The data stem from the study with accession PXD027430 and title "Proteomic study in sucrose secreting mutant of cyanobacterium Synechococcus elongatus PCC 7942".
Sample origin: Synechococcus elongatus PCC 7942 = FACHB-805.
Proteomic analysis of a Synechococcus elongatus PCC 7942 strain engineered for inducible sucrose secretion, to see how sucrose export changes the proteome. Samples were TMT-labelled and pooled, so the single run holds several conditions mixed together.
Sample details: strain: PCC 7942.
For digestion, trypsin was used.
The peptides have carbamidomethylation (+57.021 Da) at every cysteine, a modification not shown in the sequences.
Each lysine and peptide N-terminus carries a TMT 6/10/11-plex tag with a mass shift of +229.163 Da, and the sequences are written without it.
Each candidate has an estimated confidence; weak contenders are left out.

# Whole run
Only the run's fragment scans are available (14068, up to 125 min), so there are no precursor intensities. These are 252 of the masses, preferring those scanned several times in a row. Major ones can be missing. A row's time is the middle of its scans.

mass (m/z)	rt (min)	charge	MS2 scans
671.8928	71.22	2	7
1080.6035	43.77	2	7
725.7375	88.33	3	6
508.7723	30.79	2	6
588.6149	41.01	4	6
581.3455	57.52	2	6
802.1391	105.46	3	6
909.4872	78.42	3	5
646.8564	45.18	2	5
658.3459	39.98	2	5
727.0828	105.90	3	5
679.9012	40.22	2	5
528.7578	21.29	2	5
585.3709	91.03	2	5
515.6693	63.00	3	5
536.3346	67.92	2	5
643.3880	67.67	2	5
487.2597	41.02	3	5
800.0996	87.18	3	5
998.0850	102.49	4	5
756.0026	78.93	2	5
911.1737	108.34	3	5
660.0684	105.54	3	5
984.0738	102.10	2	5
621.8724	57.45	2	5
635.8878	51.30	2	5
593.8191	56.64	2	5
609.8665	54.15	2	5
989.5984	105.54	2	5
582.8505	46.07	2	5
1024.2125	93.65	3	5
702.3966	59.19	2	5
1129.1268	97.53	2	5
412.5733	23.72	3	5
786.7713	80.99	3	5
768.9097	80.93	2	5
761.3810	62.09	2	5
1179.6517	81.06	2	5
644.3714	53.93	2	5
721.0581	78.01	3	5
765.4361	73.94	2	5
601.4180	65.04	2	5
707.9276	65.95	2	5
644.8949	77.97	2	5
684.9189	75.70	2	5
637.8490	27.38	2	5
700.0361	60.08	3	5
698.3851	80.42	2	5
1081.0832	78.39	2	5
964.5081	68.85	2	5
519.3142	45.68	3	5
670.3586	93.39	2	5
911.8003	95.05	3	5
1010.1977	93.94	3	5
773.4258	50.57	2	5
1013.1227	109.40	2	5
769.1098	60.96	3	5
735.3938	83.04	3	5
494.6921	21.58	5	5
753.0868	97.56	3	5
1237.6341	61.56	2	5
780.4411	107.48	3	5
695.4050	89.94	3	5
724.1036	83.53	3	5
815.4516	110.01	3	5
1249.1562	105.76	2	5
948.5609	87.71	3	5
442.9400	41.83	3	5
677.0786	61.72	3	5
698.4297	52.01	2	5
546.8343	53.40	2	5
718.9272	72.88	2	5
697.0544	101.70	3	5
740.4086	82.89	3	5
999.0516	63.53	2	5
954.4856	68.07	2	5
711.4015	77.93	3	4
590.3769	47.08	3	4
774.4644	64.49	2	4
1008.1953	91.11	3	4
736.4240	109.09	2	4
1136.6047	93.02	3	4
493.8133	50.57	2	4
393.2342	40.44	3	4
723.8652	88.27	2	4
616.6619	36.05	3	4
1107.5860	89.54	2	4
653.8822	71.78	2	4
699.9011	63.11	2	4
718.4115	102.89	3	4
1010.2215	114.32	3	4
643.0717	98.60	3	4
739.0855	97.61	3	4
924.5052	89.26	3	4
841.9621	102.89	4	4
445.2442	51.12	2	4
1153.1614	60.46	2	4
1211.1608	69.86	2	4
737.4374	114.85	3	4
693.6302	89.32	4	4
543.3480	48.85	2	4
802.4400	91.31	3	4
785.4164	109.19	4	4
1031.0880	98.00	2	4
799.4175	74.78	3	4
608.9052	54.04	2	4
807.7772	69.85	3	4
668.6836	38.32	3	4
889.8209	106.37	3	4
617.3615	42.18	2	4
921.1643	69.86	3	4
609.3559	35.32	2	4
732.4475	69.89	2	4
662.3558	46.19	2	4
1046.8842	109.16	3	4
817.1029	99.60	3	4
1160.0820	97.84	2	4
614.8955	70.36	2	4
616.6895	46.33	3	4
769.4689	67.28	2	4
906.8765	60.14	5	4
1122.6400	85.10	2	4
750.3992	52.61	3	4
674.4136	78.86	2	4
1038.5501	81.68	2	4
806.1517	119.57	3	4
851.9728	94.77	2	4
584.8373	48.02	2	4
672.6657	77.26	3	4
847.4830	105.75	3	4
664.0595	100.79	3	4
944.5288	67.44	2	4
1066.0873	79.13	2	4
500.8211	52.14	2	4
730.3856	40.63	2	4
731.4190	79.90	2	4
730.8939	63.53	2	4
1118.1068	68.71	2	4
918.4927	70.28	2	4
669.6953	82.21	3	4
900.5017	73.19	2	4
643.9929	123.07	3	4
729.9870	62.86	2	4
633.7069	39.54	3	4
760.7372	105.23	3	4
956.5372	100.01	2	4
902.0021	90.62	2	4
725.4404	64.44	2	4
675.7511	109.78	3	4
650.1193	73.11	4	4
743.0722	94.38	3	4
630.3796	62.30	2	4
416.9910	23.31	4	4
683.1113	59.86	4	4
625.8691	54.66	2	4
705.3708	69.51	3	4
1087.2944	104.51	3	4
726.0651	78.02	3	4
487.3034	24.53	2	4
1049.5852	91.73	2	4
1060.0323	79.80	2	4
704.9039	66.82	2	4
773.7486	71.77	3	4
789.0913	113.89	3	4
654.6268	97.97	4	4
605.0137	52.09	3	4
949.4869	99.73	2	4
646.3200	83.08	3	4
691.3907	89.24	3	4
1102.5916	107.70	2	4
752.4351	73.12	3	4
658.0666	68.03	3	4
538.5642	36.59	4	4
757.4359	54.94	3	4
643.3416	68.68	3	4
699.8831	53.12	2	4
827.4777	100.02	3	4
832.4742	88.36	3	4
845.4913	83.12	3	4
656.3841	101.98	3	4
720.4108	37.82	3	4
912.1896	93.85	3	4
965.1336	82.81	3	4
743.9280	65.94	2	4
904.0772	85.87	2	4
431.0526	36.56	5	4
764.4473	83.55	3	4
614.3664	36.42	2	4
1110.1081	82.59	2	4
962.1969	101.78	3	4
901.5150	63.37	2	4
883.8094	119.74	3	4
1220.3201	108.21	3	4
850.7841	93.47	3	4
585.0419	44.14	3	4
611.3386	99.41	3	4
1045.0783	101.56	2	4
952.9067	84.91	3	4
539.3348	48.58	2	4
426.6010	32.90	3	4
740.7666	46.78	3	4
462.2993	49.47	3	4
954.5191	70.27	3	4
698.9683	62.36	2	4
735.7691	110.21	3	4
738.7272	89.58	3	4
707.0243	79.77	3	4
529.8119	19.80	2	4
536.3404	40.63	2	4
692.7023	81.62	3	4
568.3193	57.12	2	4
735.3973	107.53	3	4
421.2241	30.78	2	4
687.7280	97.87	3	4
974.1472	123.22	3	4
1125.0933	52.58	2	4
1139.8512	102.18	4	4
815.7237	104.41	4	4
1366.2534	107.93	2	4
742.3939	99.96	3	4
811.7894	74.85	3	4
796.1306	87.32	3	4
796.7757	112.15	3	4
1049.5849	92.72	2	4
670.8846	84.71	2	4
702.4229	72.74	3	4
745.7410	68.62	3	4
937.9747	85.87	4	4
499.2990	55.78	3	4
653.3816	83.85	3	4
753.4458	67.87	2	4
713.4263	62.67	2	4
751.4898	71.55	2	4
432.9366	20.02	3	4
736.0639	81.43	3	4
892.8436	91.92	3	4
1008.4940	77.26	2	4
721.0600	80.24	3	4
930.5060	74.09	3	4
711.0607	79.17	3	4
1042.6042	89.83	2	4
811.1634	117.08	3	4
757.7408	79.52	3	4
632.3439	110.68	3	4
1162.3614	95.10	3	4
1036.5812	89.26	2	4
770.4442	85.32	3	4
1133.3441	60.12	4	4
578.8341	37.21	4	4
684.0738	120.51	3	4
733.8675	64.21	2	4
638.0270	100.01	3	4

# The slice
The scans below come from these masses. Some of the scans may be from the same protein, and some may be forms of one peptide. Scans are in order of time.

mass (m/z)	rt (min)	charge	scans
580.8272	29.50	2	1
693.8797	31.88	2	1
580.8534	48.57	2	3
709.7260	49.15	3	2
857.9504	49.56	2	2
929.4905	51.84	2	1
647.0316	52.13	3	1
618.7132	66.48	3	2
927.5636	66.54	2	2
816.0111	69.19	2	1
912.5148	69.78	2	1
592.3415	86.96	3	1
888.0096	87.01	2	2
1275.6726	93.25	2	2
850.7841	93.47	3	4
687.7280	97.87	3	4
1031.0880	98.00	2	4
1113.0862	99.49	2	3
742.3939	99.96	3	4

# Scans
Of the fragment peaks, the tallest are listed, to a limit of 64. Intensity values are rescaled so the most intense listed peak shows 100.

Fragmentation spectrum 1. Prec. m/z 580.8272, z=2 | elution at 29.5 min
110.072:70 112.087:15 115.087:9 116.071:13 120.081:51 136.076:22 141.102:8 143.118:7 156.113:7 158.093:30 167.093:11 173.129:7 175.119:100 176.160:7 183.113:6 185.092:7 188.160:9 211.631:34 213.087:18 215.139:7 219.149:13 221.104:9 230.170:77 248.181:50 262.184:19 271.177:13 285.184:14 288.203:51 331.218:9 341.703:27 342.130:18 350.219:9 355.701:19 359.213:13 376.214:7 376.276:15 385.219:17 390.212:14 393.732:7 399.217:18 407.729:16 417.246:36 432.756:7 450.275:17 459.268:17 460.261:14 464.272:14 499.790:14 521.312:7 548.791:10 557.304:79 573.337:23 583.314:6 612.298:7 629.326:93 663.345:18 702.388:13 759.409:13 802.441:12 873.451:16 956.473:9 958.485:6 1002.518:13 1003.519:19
Assigned peaks: 175.119 (y1), 288.203 (y2), 459.268 (y4), 802.441 (y7), 359.213 (b1), 460.261 (b2), 702.388 (b4), 759.409 (b5), 873.451 (b6), 158.093 (y1-NH3), 271.177 (y2-NH3), 385.219 (y3-NH3), 331.218 (a1), 112.087 (imm R-NH3), 230.170 (tag ion)
Sequence: ETLEGNLR
Confidence: confident, 99%
Protein: Band 7 protein (SEA0026, Q54705)

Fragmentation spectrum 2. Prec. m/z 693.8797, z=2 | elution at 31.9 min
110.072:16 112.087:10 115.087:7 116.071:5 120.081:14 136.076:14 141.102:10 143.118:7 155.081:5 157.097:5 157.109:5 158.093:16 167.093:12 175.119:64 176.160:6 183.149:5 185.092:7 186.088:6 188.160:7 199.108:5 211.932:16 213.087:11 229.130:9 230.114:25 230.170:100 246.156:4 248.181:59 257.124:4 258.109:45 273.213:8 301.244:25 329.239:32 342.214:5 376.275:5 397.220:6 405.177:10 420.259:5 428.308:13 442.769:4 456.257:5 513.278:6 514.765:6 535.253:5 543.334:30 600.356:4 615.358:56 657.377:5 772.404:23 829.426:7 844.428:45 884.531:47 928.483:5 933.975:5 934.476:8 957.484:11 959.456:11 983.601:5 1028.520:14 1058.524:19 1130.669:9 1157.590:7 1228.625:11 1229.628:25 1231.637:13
Assigned peaks: 175.119 (y1), 246.156 (y2), 615.358 (y6), 844.428 (y9), 959.456 (y10), 1058.524 (y11), 329.239 (b1), 428.308 (b2), 543.334 (b3), 600.356 (b4), 657.377 (b5), 772.404 (b6), 829.426 (b7), 957.484 (b8), 1028.520 (b9), 157.109 (y1-H2O), 158.093 (y1-NH3), 229.130 (y2-NH3), 342.214 (y3-NH3), 301.244 (a1), 257.124 (internal GQA), 112.087 (imm R-NH3), 230.170 (tag ion)
Sequence: VVDGGDGQALAR
Confidence: confident, 99%
Protein: Band 7 protein (SEA0026, Q54705)

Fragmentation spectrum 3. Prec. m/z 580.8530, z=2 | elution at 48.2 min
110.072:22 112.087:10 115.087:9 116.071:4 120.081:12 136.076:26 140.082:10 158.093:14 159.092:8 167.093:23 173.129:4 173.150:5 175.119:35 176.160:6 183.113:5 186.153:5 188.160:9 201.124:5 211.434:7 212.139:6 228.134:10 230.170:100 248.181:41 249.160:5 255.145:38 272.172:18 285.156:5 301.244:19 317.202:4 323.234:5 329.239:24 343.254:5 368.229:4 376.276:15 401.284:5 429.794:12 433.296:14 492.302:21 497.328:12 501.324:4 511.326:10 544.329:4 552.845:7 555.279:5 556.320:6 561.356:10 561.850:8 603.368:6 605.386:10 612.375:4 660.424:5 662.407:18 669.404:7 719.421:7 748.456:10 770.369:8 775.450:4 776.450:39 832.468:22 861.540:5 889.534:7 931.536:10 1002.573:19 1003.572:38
Assigned peaks: 175.119 (y1), 272.172 (y2), 556.320 (y5), 669.404 (y6), 832.468 (y7), 329.239 (b1), 492.302 (b2), 605.386 (b3), 662.407 (b4), 776.450 (b5), 889.534 (b6), 158.093 (y1-NH3), 255.145 (y2-NH3), 368.229 (y3-NH3), 301.244 (a1), 748.456 (a5), 861.540 (a6), 285.156 (internal IGN), 112.087 (imm R-NH3), 136.076 (imm Y), 230.170 (tag ion)
Sequence: VYIGNLPR
Confidence: confident, 99%
Protein: RNA-binding region RNP-1 (Synpcc7942_0790, Q31Q47)

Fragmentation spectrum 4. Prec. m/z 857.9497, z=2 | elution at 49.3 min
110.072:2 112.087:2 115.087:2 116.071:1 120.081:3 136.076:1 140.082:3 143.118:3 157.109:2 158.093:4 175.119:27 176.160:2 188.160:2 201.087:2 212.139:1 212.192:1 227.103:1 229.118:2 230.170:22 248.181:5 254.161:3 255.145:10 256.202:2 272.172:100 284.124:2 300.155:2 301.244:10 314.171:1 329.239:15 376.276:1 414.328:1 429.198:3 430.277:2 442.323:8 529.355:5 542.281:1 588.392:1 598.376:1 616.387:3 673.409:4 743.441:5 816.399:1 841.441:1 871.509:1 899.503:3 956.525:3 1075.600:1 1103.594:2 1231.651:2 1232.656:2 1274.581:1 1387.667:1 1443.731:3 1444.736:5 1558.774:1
Assigned peaks: 175.119 (y1), 272.172 (y2), 816.399 (y7), 329.239 (b1), 442.323 (b2), 529.355 (b3), 616.387 (b4), 673.409 (b5), 899.503 (b7), 956.525 (b8), 1103.594 (b9), 1231.651 (b10), 1443.731 (b12), 157.109 (y1-H2O), 158.093 (y1-NH3), 254.161 (y2-H2O), 255.145 (y2-NH3), 598.376 (b4-H2O), 301.244 (a1), 414.328 (a2), 588.392 (a4), 871.509 (a7), 1075.600 (a9), 227.103 (internal PE), 284.124 (internal GPE), 112.087 (imm R-NH3), 120.081 (imm F), 230.170 (tag ion), 1232.656 (b10 13C)
Sequence: VISSGPEGFQPDPR
Confidence: confident, 99%
Protein: RNA-binding region RNP-1 (Synpcc7942_0790, Q31Q47)

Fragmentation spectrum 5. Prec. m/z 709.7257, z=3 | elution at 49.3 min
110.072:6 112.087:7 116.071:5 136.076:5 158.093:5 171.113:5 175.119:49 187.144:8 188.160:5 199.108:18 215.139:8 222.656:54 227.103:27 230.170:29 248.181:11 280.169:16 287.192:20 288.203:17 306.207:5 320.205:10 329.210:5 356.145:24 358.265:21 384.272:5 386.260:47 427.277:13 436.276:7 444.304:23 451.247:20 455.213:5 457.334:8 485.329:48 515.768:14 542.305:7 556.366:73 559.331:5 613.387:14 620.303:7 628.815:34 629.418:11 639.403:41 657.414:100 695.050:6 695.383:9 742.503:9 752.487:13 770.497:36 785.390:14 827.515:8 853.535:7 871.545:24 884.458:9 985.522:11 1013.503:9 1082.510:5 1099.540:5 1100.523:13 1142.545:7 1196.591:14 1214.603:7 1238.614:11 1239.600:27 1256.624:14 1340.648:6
Assigned peaks: 175.119 (y1), 288.203 (y2), 444.304 (y3), 222.656 (y3^2+), 559.331 (y4), 280.169 (y4^2+), 451.247 (y7^2+), 515.768 (y8^2+), 1256.624 (y10), 628.815 (y10^2+), 287.192 (b1), 386.260 (b2), 485.329 (b3), 556.366 (b4), 657.414 (b5), 770.497 (b6), 871.545 (b7), 158.093 (y1-NH3), 427.277 (y3-NH3), 542.305 (y4-NH3), 785.390 (y6-NH3), 884.458 (y7-NH3), 1013.503 (y8-NH3), 1142.545 (y9-NH3), 1238.614 (y10-H2O), 1239.600 (y10-NH3), 620.303 (y10-NH3^2+), 1340.648 (y11-NH3), 639.403 (b5-H2O), 752.487 (b6-H2O), 853.535 (b7-H2O), 358.265 (a2), 457.334 (a3), 629.418 (a5), 742.503 (a6), 171.113 (internal VA), 187.144 (internal TL-CO), 199.108 (internal TP), 215.139 (internal TL), 227.103 (internal PE), 356.145 (internal PEE), 455.213 (internal PEEV), 112.087 (imm R-NH3), 230.170 (tag ion)
Sequence: GVVATLTPEEVNEDRLR
Confidence: confident, 99%
Protein: Band 7 protein (SEA0026, Q54705)

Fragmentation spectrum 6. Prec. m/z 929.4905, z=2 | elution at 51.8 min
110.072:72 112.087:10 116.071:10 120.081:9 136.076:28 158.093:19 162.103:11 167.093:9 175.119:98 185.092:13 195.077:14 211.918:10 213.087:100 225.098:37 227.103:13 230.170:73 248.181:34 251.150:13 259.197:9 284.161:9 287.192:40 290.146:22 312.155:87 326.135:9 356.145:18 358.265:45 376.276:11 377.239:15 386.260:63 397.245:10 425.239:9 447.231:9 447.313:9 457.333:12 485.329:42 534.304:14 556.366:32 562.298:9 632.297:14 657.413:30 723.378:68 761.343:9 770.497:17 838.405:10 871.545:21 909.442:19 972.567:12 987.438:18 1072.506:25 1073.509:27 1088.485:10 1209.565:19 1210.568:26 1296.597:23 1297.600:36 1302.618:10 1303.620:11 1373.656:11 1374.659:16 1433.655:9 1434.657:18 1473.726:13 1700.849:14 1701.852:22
Relative to scan 5, this peptide measures about 269.19 Da lighter. Shared peaks include scan 5's b1, b2, b3, b4, b5, b6, b7 and y1. Shifted by that mass: that scan's y4 to 290.146 (y2 here), y10 to 987.438 (y8 here).
Assigned peaks: 175.119 (y1), 290.146 (y2), 632.297 (y5), 761.343 (y6), 987.438 (y8), 1088.485 (y9), 1302.618 (y11), 1373.656 (y12), 287.192 (b1), 386.260 (b2), 485.329 (b3), 556.366 (b4), 657.413 (b5), 770.497 (b6), 871.545 (b7), 158.093 (y1-NH3), 259.197 (a1), 358.265 (a2), 457.333 (a3), 356.145 (internal PEE), 112.087 (imm R-NH3), 230.170 (tag ion), 1303.620 (y11 13C), 1374.659 (y12 13C)
Sequence: GVVATLTPEEVNEDR
Confidence: confident, 99%
Protein: Band 7 protein (SEA0026, Q54705)

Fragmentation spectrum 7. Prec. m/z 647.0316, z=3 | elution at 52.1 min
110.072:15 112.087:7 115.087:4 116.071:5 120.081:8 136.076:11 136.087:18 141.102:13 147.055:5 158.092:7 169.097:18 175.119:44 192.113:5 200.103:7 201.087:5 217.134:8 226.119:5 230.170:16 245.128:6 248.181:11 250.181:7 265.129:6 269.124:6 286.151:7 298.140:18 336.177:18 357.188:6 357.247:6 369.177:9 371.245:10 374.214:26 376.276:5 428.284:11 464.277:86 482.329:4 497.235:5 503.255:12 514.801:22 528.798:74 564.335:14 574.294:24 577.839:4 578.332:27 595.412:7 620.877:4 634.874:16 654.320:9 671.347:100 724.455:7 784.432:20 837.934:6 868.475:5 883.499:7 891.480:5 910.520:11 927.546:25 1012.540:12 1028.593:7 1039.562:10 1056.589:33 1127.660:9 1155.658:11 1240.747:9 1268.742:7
Assigned peaks: 175.119 (y1), 374.214 (y3), 503.255 (y4), 574.294 (y5), 671.347 (y6), 336.177 (y6^2+), 784.432 (y7), 883.499 (y8), 1012.540 (y9), 250.181 (b2^2+), 371.245 (b4^2+), 927.546 (b6), 464.277 (b6^2+), 1056.589 (b7), 528.798 (b7^2+), 1155.658 (b8), 578.332 (b8^2+), 1268.742 (b9), 634.874 (b9^2+), 158.092 (y1-NH3), 286.151 (y2-NH3), 357.188 (y3-NH3), 654.320 (y6-NH3), 482.329 (b2-NH3), 595.412 (b3-NH3), 724.455 (b4-NH3), 910.520 (b6-NH3), 1039.562 (b7-NH3), 1028.593 (a7), 1127.660 (a8), 1240.747 (a9), 141.102 (internal PA-CO), 169.097 (internal PA), 200.103 (internal AQ), 201.087 (internal EA), 298.140 (internal PAE), 369.177 (internal PAEA), 497.235 (internal PAEAQ), 112.087 (imm R-NH3), 230.170 (tag ion)
Sequence: LRLEADEVLPAEAQR
Confidence: confident, 99%
Protein: Band 7 protein (SEA0026, Q54705)

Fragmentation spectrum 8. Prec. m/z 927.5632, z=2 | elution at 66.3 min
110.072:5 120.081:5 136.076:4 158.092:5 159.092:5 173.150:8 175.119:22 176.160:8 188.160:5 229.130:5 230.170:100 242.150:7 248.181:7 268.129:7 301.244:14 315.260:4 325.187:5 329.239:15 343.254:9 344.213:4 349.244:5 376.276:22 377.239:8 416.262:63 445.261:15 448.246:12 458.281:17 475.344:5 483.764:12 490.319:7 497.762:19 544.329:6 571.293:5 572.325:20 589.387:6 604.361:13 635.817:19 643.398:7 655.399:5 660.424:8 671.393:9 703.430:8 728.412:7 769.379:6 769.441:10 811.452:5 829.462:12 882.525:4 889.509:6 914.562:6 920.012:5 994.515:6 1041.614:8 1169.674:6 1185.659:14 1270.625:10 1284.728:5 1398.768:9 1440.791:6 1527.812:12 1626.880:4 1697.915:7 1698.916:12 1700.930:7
Assigned peaks: 376.276 (y1), 475.344 (y2), 589.387 (y3), 660.424 (y4), 344.213 (b2), 445.261 (b3), 655.399 (b5), 769.441 (b6), 882.525 (b7), 643.398 (y4-NH3), 230.170 (tag ion)
Sequence: GGTPINIQAIANVK
Confidence: probable, 90%
Protein: Band 7 protein (SEA0026, Q54705)
Probably mixed in: VENVGTVLQVGDGIAR/2 at m/z 928.52, with 175.119 (y1), 416.262 (y4), 458.281 (b2), 572.325 (b3), 671.393 (b4), 728.412 (b5), 829.462 (b6), 1041.614 (b8), 1169.674 (b9), 1185.659 (y12), 1284.728 (y13), 1398.768 (y14), 1440.791 (b12), 1527.812 (y15)

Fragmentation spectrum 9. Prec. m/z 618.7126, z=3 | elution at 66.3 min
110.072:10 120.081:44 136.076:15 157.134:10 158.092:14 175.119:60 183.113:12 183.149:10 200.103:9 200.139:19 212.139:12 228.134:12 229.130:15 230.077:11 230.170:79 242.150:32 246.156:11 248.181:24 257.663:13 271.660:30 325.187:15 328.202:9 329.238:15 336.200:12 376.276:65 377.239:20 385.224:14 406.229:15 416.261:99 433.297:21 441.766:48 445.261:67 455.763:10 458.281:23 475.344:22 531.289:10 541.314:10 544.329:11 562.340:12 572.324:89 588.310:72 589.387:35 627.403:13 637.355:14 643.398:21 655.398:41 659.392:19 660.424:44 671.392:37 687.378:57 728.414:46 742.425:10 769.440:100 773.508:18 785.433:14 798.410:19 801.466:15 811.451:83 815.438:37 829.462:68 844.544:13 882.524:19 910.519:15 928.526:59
The same neutral mass as scan 8, in a different charge state and at about the same time. Recurring here: that scan's b3, b5, b6, b7, y1, y2, y3 and y4.
Assigned peaks: 376.276 (y1), 475.344 (y2), 589.387 (y3), 660.424 (y4), 773.508 (y5), 844.544 (y6), 445.261 (b3), 655.398 (b5), 769.440 (b6), 882.524 (b7), 643.398 (y4-NH3), 627.403 (a5), 325.187 (internal PIN), 230.170 (tag ion)
Sequence: GGTPINIQAIANVK
Confidence: confident, 99%
Protein: Band 7 protein (SEA0026, Q54705)
Probably mixed in: VENVGTVLQVGDGIAR/3 at m/z 619.35, with 175.119 (y1), 246.156 (y2), 416.261 (y4), 458.281 (b2), 531.289 (y5), 572.324 (b3), 588.310 (y6), 671.392 (b4), 687.378 (y7), 728.414 (b5), 815.438 (y8), 829.462 (b6), 928.526 (b7)

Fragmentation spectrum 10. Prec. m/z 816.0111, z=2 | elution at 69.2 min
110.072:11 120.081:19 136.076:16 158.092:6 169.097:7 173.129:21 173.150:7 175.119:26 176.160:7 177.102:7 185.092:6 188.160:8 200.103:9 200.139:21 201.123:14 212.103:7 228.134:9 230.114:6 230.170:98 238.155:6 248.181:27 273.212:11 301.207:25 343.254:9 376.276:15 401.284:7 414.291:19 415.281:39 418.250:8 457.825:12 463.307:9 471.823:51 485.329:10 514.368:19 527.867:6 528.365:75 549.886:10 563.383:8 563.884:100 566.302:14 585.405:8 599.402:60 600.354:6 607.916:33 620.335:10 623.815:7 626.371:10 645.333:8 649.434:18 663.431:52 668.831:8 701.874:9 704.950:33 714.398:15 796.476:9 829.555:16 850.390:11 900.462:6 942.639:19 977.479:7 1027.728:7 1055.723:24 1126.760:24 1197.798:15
Assigned peaks: 343.254 (b1), 829.555 (b3), 942.639 (b4), 1055.723 (b5), 528.365 (b5^2+), 1126.760 (b6), 563.884 (b6^2+), 1197.798 (b7), 599.402 (b7^2+), 663.431 (b8^2+), 704.950 (b9-H2O^2+), 1027.728 (a5), 230.170 (tag ion)
Sequence: LKELLAAQTVS
Confidence: confident, 99%
Protein: RNA-binding region RNP-1 (Synpcc7942_0790, Q31Q47)

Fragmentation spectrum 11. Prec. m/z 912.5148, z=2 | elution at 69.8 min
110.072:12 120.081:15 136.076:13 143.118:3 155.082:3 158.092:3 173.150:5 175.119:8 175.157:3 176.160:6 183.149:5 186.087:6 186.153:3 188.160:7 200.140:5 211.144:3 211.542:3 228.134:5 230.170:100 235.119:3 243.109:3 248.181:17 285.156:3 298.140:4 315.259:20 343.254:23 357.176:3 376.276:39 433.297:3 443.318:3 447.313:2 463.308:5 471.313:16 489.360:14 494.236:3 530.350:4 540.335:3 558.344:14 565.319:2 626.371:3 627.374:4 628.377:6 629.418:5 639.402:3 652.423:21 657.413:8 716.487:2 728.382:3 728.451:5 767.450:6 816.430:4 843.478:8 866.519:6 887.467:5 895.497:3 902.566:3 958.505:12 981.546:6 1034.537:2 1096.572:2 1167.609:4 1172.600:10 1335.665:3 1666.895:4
Assigned peaks: 376.276 (y1), 489.360 (y2), 652.423 (y3), 767.450 (y4), 866.519 (y5), 981.546 (y6), 1096.572 (y7), 1167.609 (y8), 343.254 (b1), 471.313 (b2), 558.344 (b3), 657.413 (b4), 728.451 (b5), 843.478 (b6), 958.505 (b7), 1172.600 (b9), 1335.665 (b10), 540.335 (b3-H2O), 639.402 (b4-H2O), 315.259 (a1), 443.318 (a2), 530.350 (a3), 629.418 (a4), 136.076 (imm Y), 230.170 (tag ion)
Sequence: IQSVADDVDYLK
Confidence: confident, 99%
Protein: Band 7 protein (SEA0026, Q54705)

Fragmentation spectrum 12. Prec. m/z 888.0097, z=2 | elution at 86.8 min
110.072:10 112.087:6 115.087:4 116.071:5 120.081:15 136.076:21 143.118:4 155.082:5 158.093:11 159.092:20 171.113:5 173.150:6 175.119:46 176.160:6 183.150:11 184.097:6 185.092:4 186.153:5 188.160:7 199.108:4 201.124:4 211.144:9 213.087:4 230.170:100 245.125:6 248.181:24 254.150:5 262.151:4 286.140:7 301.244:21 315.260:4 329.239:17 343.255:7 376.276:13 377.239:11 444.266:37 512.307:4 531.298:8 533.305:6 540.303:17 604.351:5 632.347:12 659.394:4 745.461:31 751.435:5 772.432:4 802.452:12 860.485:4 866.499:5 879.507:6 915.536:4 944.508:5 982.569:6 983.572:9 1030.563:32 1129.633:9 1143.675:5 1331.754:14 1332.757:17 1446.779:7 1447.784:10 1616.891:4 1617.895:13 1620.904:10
Assigned peaks: 175.119 (y1), 262.151 (y2), 533.305 (y5), 745.461 (y7), 860.485 (y8), 1143.675 (y11), 1331.754 (y13), 1446.779 (y14), 329.239 (b1), 444.266 (b2), 531.298 (b3), 632.347 (b4), 802.452 (b6), 915.536 (b7), 1030.563 (b8), 1129.633 (b9), 158.093 (y1-NH3), 245.125 (y2-NH3), 301.244 (a1), 604.351 (a4), 286.140 (internal GLD), 112.087 (imm R-NH3), 230.170 (tag ion), 1332.757 (y13 13C), 1447.784 (y14 13C)
Sequence: VDSTLGLDVIGTLSR
Confidence: confident, 99%
Protein: Band 7 protein (SEA0026, Q54705)

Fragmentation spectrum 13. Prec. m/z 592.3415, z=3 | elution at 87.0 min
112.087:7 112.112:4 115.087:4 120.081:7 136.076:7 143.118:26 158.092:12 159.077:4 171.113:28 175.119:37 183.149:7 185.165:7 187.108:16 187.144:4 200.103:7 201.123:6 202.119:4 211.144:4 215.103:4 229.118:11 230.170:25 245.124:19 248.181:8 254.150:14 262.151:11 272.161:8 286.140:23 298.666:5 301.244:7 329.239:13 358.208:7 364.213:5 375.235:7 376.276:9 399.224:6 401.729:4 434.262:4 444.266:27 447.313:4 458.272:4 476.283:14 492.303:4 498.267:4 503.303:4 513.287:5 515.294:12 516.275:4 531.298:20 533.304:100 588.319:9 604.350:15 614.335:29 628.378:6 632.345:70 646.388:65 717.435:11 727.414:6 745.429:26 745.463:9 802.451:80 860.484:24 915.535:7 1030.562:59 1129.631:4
The same neutral mass as scan 12, at another charge and at about the same time. Shared peaks include scan 12's b7, b8, b9, y1, y2, y5, y7 and y8.
Assigned peaks: 175.119 (y1), 262.151 (y2), 375.235 (y3), 476.283 (y4), 533.304 (y5), 646.388 (y6), 745.463 (y7), 860.484 (y8), 329.239 (b1), 444.266 (b2), 531.298 (b3), 632.345 (b4), 745.429 (b5), 802.451 (b6), 915.535 (b7), 1030.562 (b8), 1129.631 (b9), 158.092 (y1-NH3), 245.124 (y2-NH3), 358.208 (y3-NH3), 458.272 (y4-H2O), 515.294 (y5-H2O), 516.275 (y5-NH3), 628.378 (y6-H2O), 513.287 (b3-H2O), 614.335 (b4-H2O), 727.414 (b5-H2O), 301.244 (a1), 503.303 (a3), 604.350 (a4), 717.435 (a5), 143.118 (internal LG-CO), 159.077 (internal GT), 171.113 (internal LG), 187.108 (internal DV-CO), 201.123 (internal LS), 215.103 (internal DV), 229.118 (internal LD), 254.150 (internal TLG-H2O), 272.161 (internal TLG), 286.140 (internal GLD), 399.224 (internal LGLD), 112.087 (imm R-NH3), 230.170 (tag ion)
Sequence: VDSTLGLDVIGTLSR
Confidence: confident, 99%
Protein: Band 7 protein (SEA0026, Q54705)

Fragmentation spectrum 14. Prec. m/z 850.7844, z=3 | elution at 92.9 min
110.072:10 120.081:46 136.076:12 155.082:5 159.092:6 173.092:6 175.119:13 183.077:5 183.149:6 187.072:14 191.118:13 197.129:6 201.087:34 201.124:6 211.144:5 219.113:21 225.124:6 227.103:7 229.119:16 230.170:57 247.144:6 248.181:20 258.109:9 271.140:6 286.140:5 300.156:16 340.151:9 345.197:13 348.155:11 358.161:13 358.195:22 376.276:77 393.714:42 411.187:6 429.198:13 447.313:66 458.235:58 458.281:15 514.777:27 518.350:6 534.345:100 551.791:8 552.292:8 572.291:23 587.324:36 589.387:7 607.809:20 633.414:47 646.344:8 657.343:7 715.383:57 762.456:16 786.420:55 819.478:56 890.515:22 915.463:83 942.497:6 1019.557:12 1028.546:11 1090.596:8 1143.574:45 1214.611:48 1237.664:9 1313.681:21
Assigned peaks: 376.276 (y1), 447.313 (y2), 534.345 (y3), 633.414 (y4), 762.456 (y5), 819.478 (y6), 890.515 (y7), 1019.557 (y8), 1090.596 (y9), 1237.664 (y10), 345.197 (b1), 458.281 (b2), 587.324 (b3), 715.383 (b4), 786.420 (b5), 915.463 (b6), 1028.546 (b7), 1143.574 (b8), 1214.611 (b9), 1313.681 (b10), 173.092 (internal AE-CO), 183.077 (internal AE-H2O), 187.072 (internal DA), 191.118 (internal FA-CO), 201.087 (internal AE), 201.124 (internal LD-CO), 219.113 (internal FA), 229.119 (internal LD), 247.144 (internal VF), 258.109 (internal EQ), 286.140 (internal DAV), 300.156 (internal LDA), 340.151 (internal ELD-H2O), 348.155 (internal FAE), 358.161 (internal ELD), 429.198 (internal AELD), 120.081 (imm F), 230.170 (tag ion)
Sequence: DIEQAELDAVFAEAGEVSAK
Confidence: confident, 99%
Protein: RNA-binding region RNP-1 (Synpcc7942_0790, Q31Q47)

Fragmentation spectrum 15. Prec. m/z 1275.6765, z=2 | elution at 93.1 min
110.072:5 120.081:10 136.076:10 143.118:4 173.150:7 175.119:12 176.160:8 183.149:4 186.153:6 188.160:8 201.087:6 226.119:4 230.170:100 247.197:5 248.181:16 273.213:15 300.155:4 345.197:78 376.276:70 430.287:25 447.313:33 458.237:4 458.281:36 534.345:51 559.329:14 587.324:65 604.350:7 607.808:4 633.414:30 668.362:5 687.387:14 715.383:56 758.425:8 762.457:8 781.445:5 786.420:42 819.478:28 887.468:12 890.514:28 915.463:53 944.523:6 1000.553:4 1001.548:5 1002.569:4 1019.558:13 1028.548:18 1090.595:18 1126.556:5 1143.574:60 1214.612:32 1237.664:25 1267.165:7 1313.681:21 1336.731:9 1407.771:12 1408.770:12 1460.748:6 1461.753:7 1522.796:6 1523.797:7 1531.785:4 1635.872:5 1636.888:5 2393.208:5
Same neutral mass as scan 14, at another charge and at about the same time. Shared peaks include that scan's y3, y4, y5, y6, y7, y8, y9 and y10.
Assigned peaks: 376.276 (y1), 447.313 (y2), 534.345 (y3), 633.414 (y4), 762.457 (y5), 819.478 (y6), 890.514 (y7), 1019.558 (y8), 1090.595 (y9), 1237.664 (y10), 1336.731 (y11), 1407.771 (y12), 1522.796 (y13), 1635.872 (y14), 345.197 (b1), 458.281 (b2), 587.324 (b3), 715.383 (b4), 786.420 (b5), 915.463 (b6), 1028.548 (b7), 1143.574 (b8), 1214.612 (b9), 1313.681 (b10), 1460.748 (b11), 1531.785 (b12), 1001.548 (y8-H2O), 1126.556 (b8-NH3), 430.287 (a2), 559.329 (a3), 687.387 (a4), 758.425 (a5), 887.468 (a6), 1000.553 (a7), 1267.165 (precursor-NH3^2+), 201.087 (internal AE), 300.155 (internal LDA), 120.081 (imm F), 230.170 (tag ion), 1408.770 (y12 13C), 1461.753 (b11 13C), 1523.797 (y13 13C), 1636.888 (y14 13C)
Sequence: DIEQAELDAVFAEAGEVSAK
Confidence: confident, 99%
Protein: RNA-binding region RNP-1 (Synpcc7942_0790, Q31Q47)

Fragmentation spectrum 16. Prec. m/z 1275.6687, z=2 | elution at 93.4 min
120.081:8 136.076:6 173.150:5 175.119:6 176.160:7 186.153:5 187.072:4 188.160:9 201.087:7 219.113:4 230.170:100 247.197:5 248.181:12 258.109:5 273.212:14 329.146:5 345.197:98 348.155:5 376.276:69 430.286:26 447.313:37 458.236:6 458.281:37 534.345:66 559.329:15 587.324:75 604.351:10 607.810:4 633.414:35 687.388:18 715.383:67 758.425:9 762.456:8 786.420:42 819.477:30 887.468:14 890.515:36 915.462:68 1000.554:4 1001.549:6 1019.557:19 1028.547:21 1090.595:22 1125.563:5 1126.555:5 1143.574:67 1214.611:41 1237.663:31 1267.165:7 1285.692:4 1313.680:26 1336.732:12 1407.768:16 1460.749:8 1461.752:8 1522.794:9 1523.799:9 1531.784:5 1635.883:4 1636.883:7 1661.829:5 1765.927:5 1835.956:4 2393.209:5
The same neutral mass as scan 14, at another charge and at about the same time. The peaks in common include scan 14's y3, y4, y5, y6, y7, y8, y9 and y10.
Assigned peaks: 376.276 (y1), 447.313 (y2), 534.345 (y3), 633.414 (y4), 762.456 (y5), 819.477 (y6), 890.515 (y7), 1019.557 (y8), 1090.595 (y9), 1237.663 (y10), 1336.732 (y11), 1407.768 (y12), 1522.794 (y13), 1635.883 (y14), 1835.956 (y16), 345.197 (b1), 458.281 (b2), 587.324 (b3), 715.383 (b4), 786.420 (b5), 915.462 (b6), 1028.547 (b7), 1143.574 (b8), 1214.611 (b9), 1313.680 (b10), 1460.749 (b11), 1531.784 (b12), 1001.549 (y8-H2O), 1125.563 (b8-H2O), 1126.555 (b8-NH3), 430.286 (a2), 559.329 (a3), 687.388 (a4), 758.425 (a5), 887.468 (a6), 1000.554 (a7), 1285.692 (a10), 1267.165 (precursor-NH3^2+), 187.072 (internal DA), 201.087 (internal AE), 219.113 (internal FA), 258.109 (internal EQ), 329.146 (internal EQA), 348.155 (internal FAE), 120.081 (imm F), 230.170 (tag ion), 1461.752 (b11 13C), 1523.799 (y13 13C), 1636.883 (y14 13C)
Sequence: DIEQAELDAVFAEAGEVSAK
Confidence: confident, 99%
Protein: RNA-binding region RNP-1 (Synpcc7942_0790, Q31Q47)

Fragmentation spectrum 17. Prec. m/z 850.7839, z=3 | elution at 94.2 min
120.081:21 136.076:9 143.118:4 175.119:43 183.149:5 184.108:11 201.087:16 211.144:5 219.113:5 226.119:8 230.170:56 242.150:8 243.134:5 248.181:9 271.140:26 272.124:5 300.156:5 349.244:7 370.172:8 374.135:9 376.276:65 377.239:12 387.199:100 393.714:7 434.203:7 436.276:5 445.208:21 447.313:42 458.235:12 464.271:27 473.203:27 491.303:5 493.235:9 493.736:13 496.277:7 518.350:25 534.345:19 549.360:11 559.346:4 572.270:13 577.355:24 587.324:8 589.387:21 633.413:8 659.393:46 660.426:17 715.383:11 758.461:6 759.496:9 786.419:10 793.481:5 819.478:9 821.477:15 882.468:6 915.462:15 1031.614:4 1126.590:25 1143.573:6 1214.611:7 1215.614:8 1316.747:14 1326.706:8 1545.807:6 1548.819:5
The same precursor as scan 14. The peaks in common include that scan's b6, b8, b9, y1, y2, y3, y4 and y6.
Assigned peaks: 376.276 (y1), 447.313 (y2), 534.345 (y3), 633.413 (y4), 819.478 (y6), 587.324 (b3), 715.383 (b4), 786.419 (b5), 915.462 (b6), 1143.573 (b8), 1214.611 (b9), 272.124 (internal AEA), 300.156 (internal LDA), 120.081 (imm F), 230.170 (tag ion), 1215.614 (b9 13C)
Sequence: DIEQAELDAVFAEAGEVSAK
Confidence: confident, 99%
Protein: RNA-binding region RNP-1 (Synpcc7942_0790, Q31Q47)

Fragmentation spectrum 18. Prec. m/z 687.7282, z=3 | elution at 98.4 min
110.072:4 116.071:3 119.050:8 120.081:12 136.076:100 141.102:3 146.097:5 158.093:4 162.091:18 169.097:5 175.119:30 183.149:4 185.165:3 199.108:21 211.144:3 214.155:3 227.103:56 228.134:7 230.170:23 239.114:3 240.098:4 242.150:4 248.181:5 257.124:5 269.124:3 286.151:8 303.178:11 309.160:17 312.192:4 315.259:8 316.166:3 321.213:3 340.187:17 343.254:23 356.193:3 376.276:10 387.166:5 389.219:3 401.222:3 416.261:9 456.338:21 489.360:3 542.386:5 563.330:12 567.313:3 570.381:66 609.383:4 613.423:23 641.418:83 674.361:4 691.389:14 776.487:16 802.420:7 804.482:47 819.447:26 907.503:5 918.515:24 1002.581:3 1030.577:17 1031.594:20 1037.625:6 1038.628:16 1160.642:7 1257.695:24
Assigned peaks: 175.119 (y1), 303.178 (y2), 416.261 (y3), 563.330 (y4), 691.389 (y5), 819.447 (y6), 918.515 (y7), 1031.594 (y8), 1160.642 (y9), 1257.695 (y10), 343.254 (b1), 456.338 (b2), 570.381 (b3), 641.418 (b4), 804.482 (b5), 1030.577 (b7), 158.093 (y1-NH3), 286.151 (y2-NH3), 674.361 (y5-NH3), 802.420 (y6-NH3), 315.259 (a1), 542.386 (a3), 613.423 (a4), 776.487 (a5), 1002.581 (a7), 199.108 (internal PE-CO), 214.155 (internal LQ-CO), 227.103 (internal PE), 228.134 (internal IN), 242.150 (internal LQ), 257.124 (internal QQ), 340.187 (internal PEI), 356.193 (internal VQQ), 389.219 (internal QFL), 567.313 (internal PEIVQ), 120.081 (imm F), 136.076 (imm Y), 230.170 (tag ion)
Sequence: LINAYPEIVQQFLQR
Confidence: confident, 99%
Protein: Band 7 protein (SEA0026, Q54705)

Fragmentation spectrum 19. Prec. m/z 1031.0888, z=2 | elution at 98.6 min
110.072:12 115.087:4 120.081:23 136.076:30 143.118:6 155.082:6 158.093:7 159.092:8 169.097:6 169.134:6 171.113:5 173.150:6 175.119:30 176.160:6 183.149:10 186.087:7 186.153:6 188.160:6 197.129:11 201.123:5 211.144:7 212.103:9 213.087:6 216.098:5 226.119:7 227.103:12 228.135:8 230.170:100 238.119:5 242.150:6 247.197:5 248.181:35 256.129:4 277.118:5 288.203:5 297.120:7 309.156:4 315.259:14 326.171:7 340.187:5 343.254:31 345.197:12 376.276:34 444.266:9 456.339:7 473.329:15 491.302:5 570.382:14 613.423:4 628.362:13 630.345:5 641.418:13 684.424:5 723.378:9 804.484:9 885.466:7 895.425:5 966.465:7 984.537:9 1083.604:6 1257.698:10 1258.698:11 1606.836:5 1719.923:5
Same neutral mass as scan 18, in a different charge state and at about the same time. Recurring here: that scan's b1, b2, b3, b4, b5, y1 and y10.
Assigned peaks: 175.119 (y1), 1257.698 (y10), 343.254 (b1), 456.339 (b2), 570.382 (b3), 641.418 (b4), 804.484 (b5), 158.093 (y1-NH3), 315.259 (a1), 613.423 (a4), 340.187 (internal PEI), 120.081 (imm F), 136.076 (imm Y), 230.170 (tag ion), 1258.698 (y10 13C)
Sequence: LINAYPEIVQQFLQR
Confidence: probable, 90%
Protein: Band 7 protein (SEA0026, Q54705)

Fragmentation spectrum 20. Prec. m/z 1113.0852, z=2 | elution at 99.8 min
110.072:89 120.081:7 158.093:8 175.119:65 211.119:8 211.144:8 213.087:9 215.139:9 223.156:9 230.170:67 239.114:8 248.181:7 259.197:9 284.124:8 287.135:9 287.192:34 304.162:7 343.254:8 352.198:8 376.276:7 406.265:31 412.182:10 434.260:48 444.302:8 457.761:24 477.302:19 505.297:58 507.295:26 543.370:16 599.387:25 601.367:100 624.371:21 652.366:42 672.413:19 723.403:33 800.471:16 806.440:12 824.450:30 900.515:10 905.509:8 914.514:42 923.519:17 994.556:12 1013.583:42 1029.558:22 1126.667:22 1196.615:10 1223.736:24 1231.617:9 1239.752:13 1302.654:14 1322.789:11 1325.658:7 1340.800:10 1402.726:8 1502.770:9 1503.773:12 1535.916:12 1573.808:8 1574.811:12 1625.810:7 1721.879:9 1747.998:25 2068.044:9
Assigned peaks: 175.119 (y1), 304.162 (y2), 601.367 (y5), 900.515 (y8), 1029.558 (y9), 1231.617 (y11), 1302.654 (y12), 1502.770 (y14), 1573.808 (y15), 287.192 (b1), 434.260 (b2), 505.297 (b3), 652.366 (b4), 723.403 (b5), 824.450 (b6), 923.519 (b7), 994.556 (b8), 1196.615 (b10), 1325.658 (b11), 158.093 (y1-NH3), 287.135 (y2-NH3), 806.440 (b6-H2O), 905.509 (b7-H2O), 259.197 (a1), 406.265 (a2), 477.302 (a3), 624.371 (a4), 120.081 (imm F), 230.170 (tag ion), 1503.773 (y14 13C), 1574.811 (y15 13C)
Sequence: GFAFATVASDELADALIER
Confidence: confident, 99%
Protein: RNA-binding region RNP-1 (Synpcc7942_0790, Q31Q47)
Probably mixed in: LTVEQNVILTHIPDAQLPTLLAEPLLTR/3 at m/z 1113.31, with 444.302 (b2), 543.370 (b3), 599.387 (y5), 672.413 (b4), 800.471 (b5), 914.514 (b6), 1013.583 (b7), 1126.667 (b8), 1223.736 (y11), 1239.752 (b9), 1340.800 (b10), 1535.916 (y14), 1747.998 (y16)

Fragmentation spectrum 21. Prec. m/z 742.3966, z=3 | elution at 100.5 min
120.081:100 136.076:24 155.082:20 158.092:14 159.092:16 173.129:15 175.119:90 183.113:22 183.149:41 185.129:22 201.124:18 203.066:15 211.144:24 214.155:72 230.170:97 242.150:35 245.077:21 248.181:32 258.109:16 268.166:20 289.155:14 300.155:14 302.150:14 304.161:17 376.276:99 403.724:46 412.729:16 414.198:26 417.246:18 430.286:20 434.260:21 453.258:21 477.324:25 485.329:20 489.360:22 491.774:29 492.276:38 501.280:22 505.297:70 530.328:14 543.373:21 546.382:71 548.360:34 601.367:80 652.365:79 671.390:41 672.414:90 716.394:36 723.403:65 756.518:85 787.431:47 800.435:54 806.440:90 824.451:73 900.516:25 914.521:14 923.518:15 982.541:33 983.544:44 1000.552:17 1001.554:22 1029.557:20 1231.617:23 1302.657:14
Same neutral mass as scan 20, in a different charge state. Recurring here: that scan's b7, y1, y2, y5, y8, y9, y11 and y12.
Assigned peaks: 175.119 (y1), 304.161 (y2), 417.246 (y3), 530.328 (y4), 601.367 (y5), 716.394 (y6), 787.431 (y7), 900.516 (y8), 1029.557 (y9), 1231.617 (y11), 1302.657 (y12), 434.260 (b2), 505.297 (b3), 652.365 (b4), 723.403 (b5), 824.451 (b6), 923.518 (b7), 158.092 (y1-NH3), 806.440 (b6-H2O), 258.109 (internal ADA), 300.155 (internal LAD), 120.081 (imm F), 230.170 (tag ion)
Sequence: GFAFATVASDELADALIER
Confidence: confident, 99%
Protein: RNA-binding region RNP-1 (Synpcc7942_0790, Q31Q47)
Probably mixed in: IAAGEEISLLAGIPIGIK/3 at m/z 741.80, with 376.276 (y1), 485.329 (b3), 489.360 (y2), 546.382 (y3), 671.390 (b5), 756.518 (y5), 800.435 (b6), 1000.552 (b8)

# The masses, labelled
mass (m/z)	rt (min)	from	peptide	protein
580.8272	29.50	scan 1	ETLEGNLR	Band 7 protein (Q54705)
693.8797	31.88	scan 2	VVDGGDGQALAR	Band 7 protein (Q54705)
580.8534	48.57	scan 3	VYIGNLPR	RNA-binding region RNP-1 (Q31Q47)
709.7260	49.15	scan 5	GVVATLTPEEVNEDRLR	Band 7 protein (Q54705)
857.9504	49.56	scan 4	VISSGPEGFQPDPR	RNA-binding region RNP-1 (Q31Q47)
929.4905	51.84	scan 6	GVVATLTPEEVNEDR	Band 7 protein (Q54705)
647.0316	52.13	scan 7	LRLEADEVLPAEAQR	Band 7 protein (Q54705)
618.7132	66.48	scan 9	GGTPINIQAIANVK	Band 7 protein (Q54705)
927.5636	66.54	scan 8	GGTPINIQAIANVK	Band 7 protein (Q54705)
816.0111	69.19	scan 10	LKELLAAQTVS	RNA-binding region RNP-1 (Q31Q47)
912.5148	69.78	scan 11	IQSVADDVDYLK	Band 7 protein (Q54705)
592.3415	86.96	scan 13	VDSTLGLDVIGTLSR	Band 7 protein (Q54705)
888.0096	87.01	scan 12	VDSTLGLDVIGTLSR	Band 7 protein (Q54705)
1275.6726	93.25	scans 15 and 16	DIEQAELDAVFAEAGEVSAK	RNA-binding region RNP-1 (Q31Q47)
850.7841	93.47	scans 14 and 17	DIEQAELDAVFAEAGEVSAK	RNA-binding region RNP-1 (Q31Q47)
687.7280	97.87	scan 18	LINAYPEIVQQFLQR	Band 7 protein (Q54705)
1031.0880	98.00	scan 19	LINAYPEIVQQFLQR	Band 7 protein (Q54705)
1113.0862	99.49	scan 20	GFAFATVASDELADALIER	RNA-binding region RNP-1 (Q31Q47)
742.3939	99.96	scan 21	GFAFATVASDELADALIER	RNA-binding region RNP-1 (Q31Q47)

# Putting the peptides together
- Scans 1, 2, 5, 6, 7, 8, 9, 11, 12, 13, 18 and 19: 9 peptides of Band 7 protein (SEA0026, Q54705). These scans cover residues 117-130, 159-183, 208-219, 316-330 and 399-440 of its 446 residues.
- Scans 3, 4, 10, 14, 15, 16, 17, 20 and 21: 5 peptides of RNA-binding region RNP-1 (Synpcc7942_0790, Q31Q47). These scans cover residues 5-32, 44-62, 111-124 and 132-142 of its 142 residues.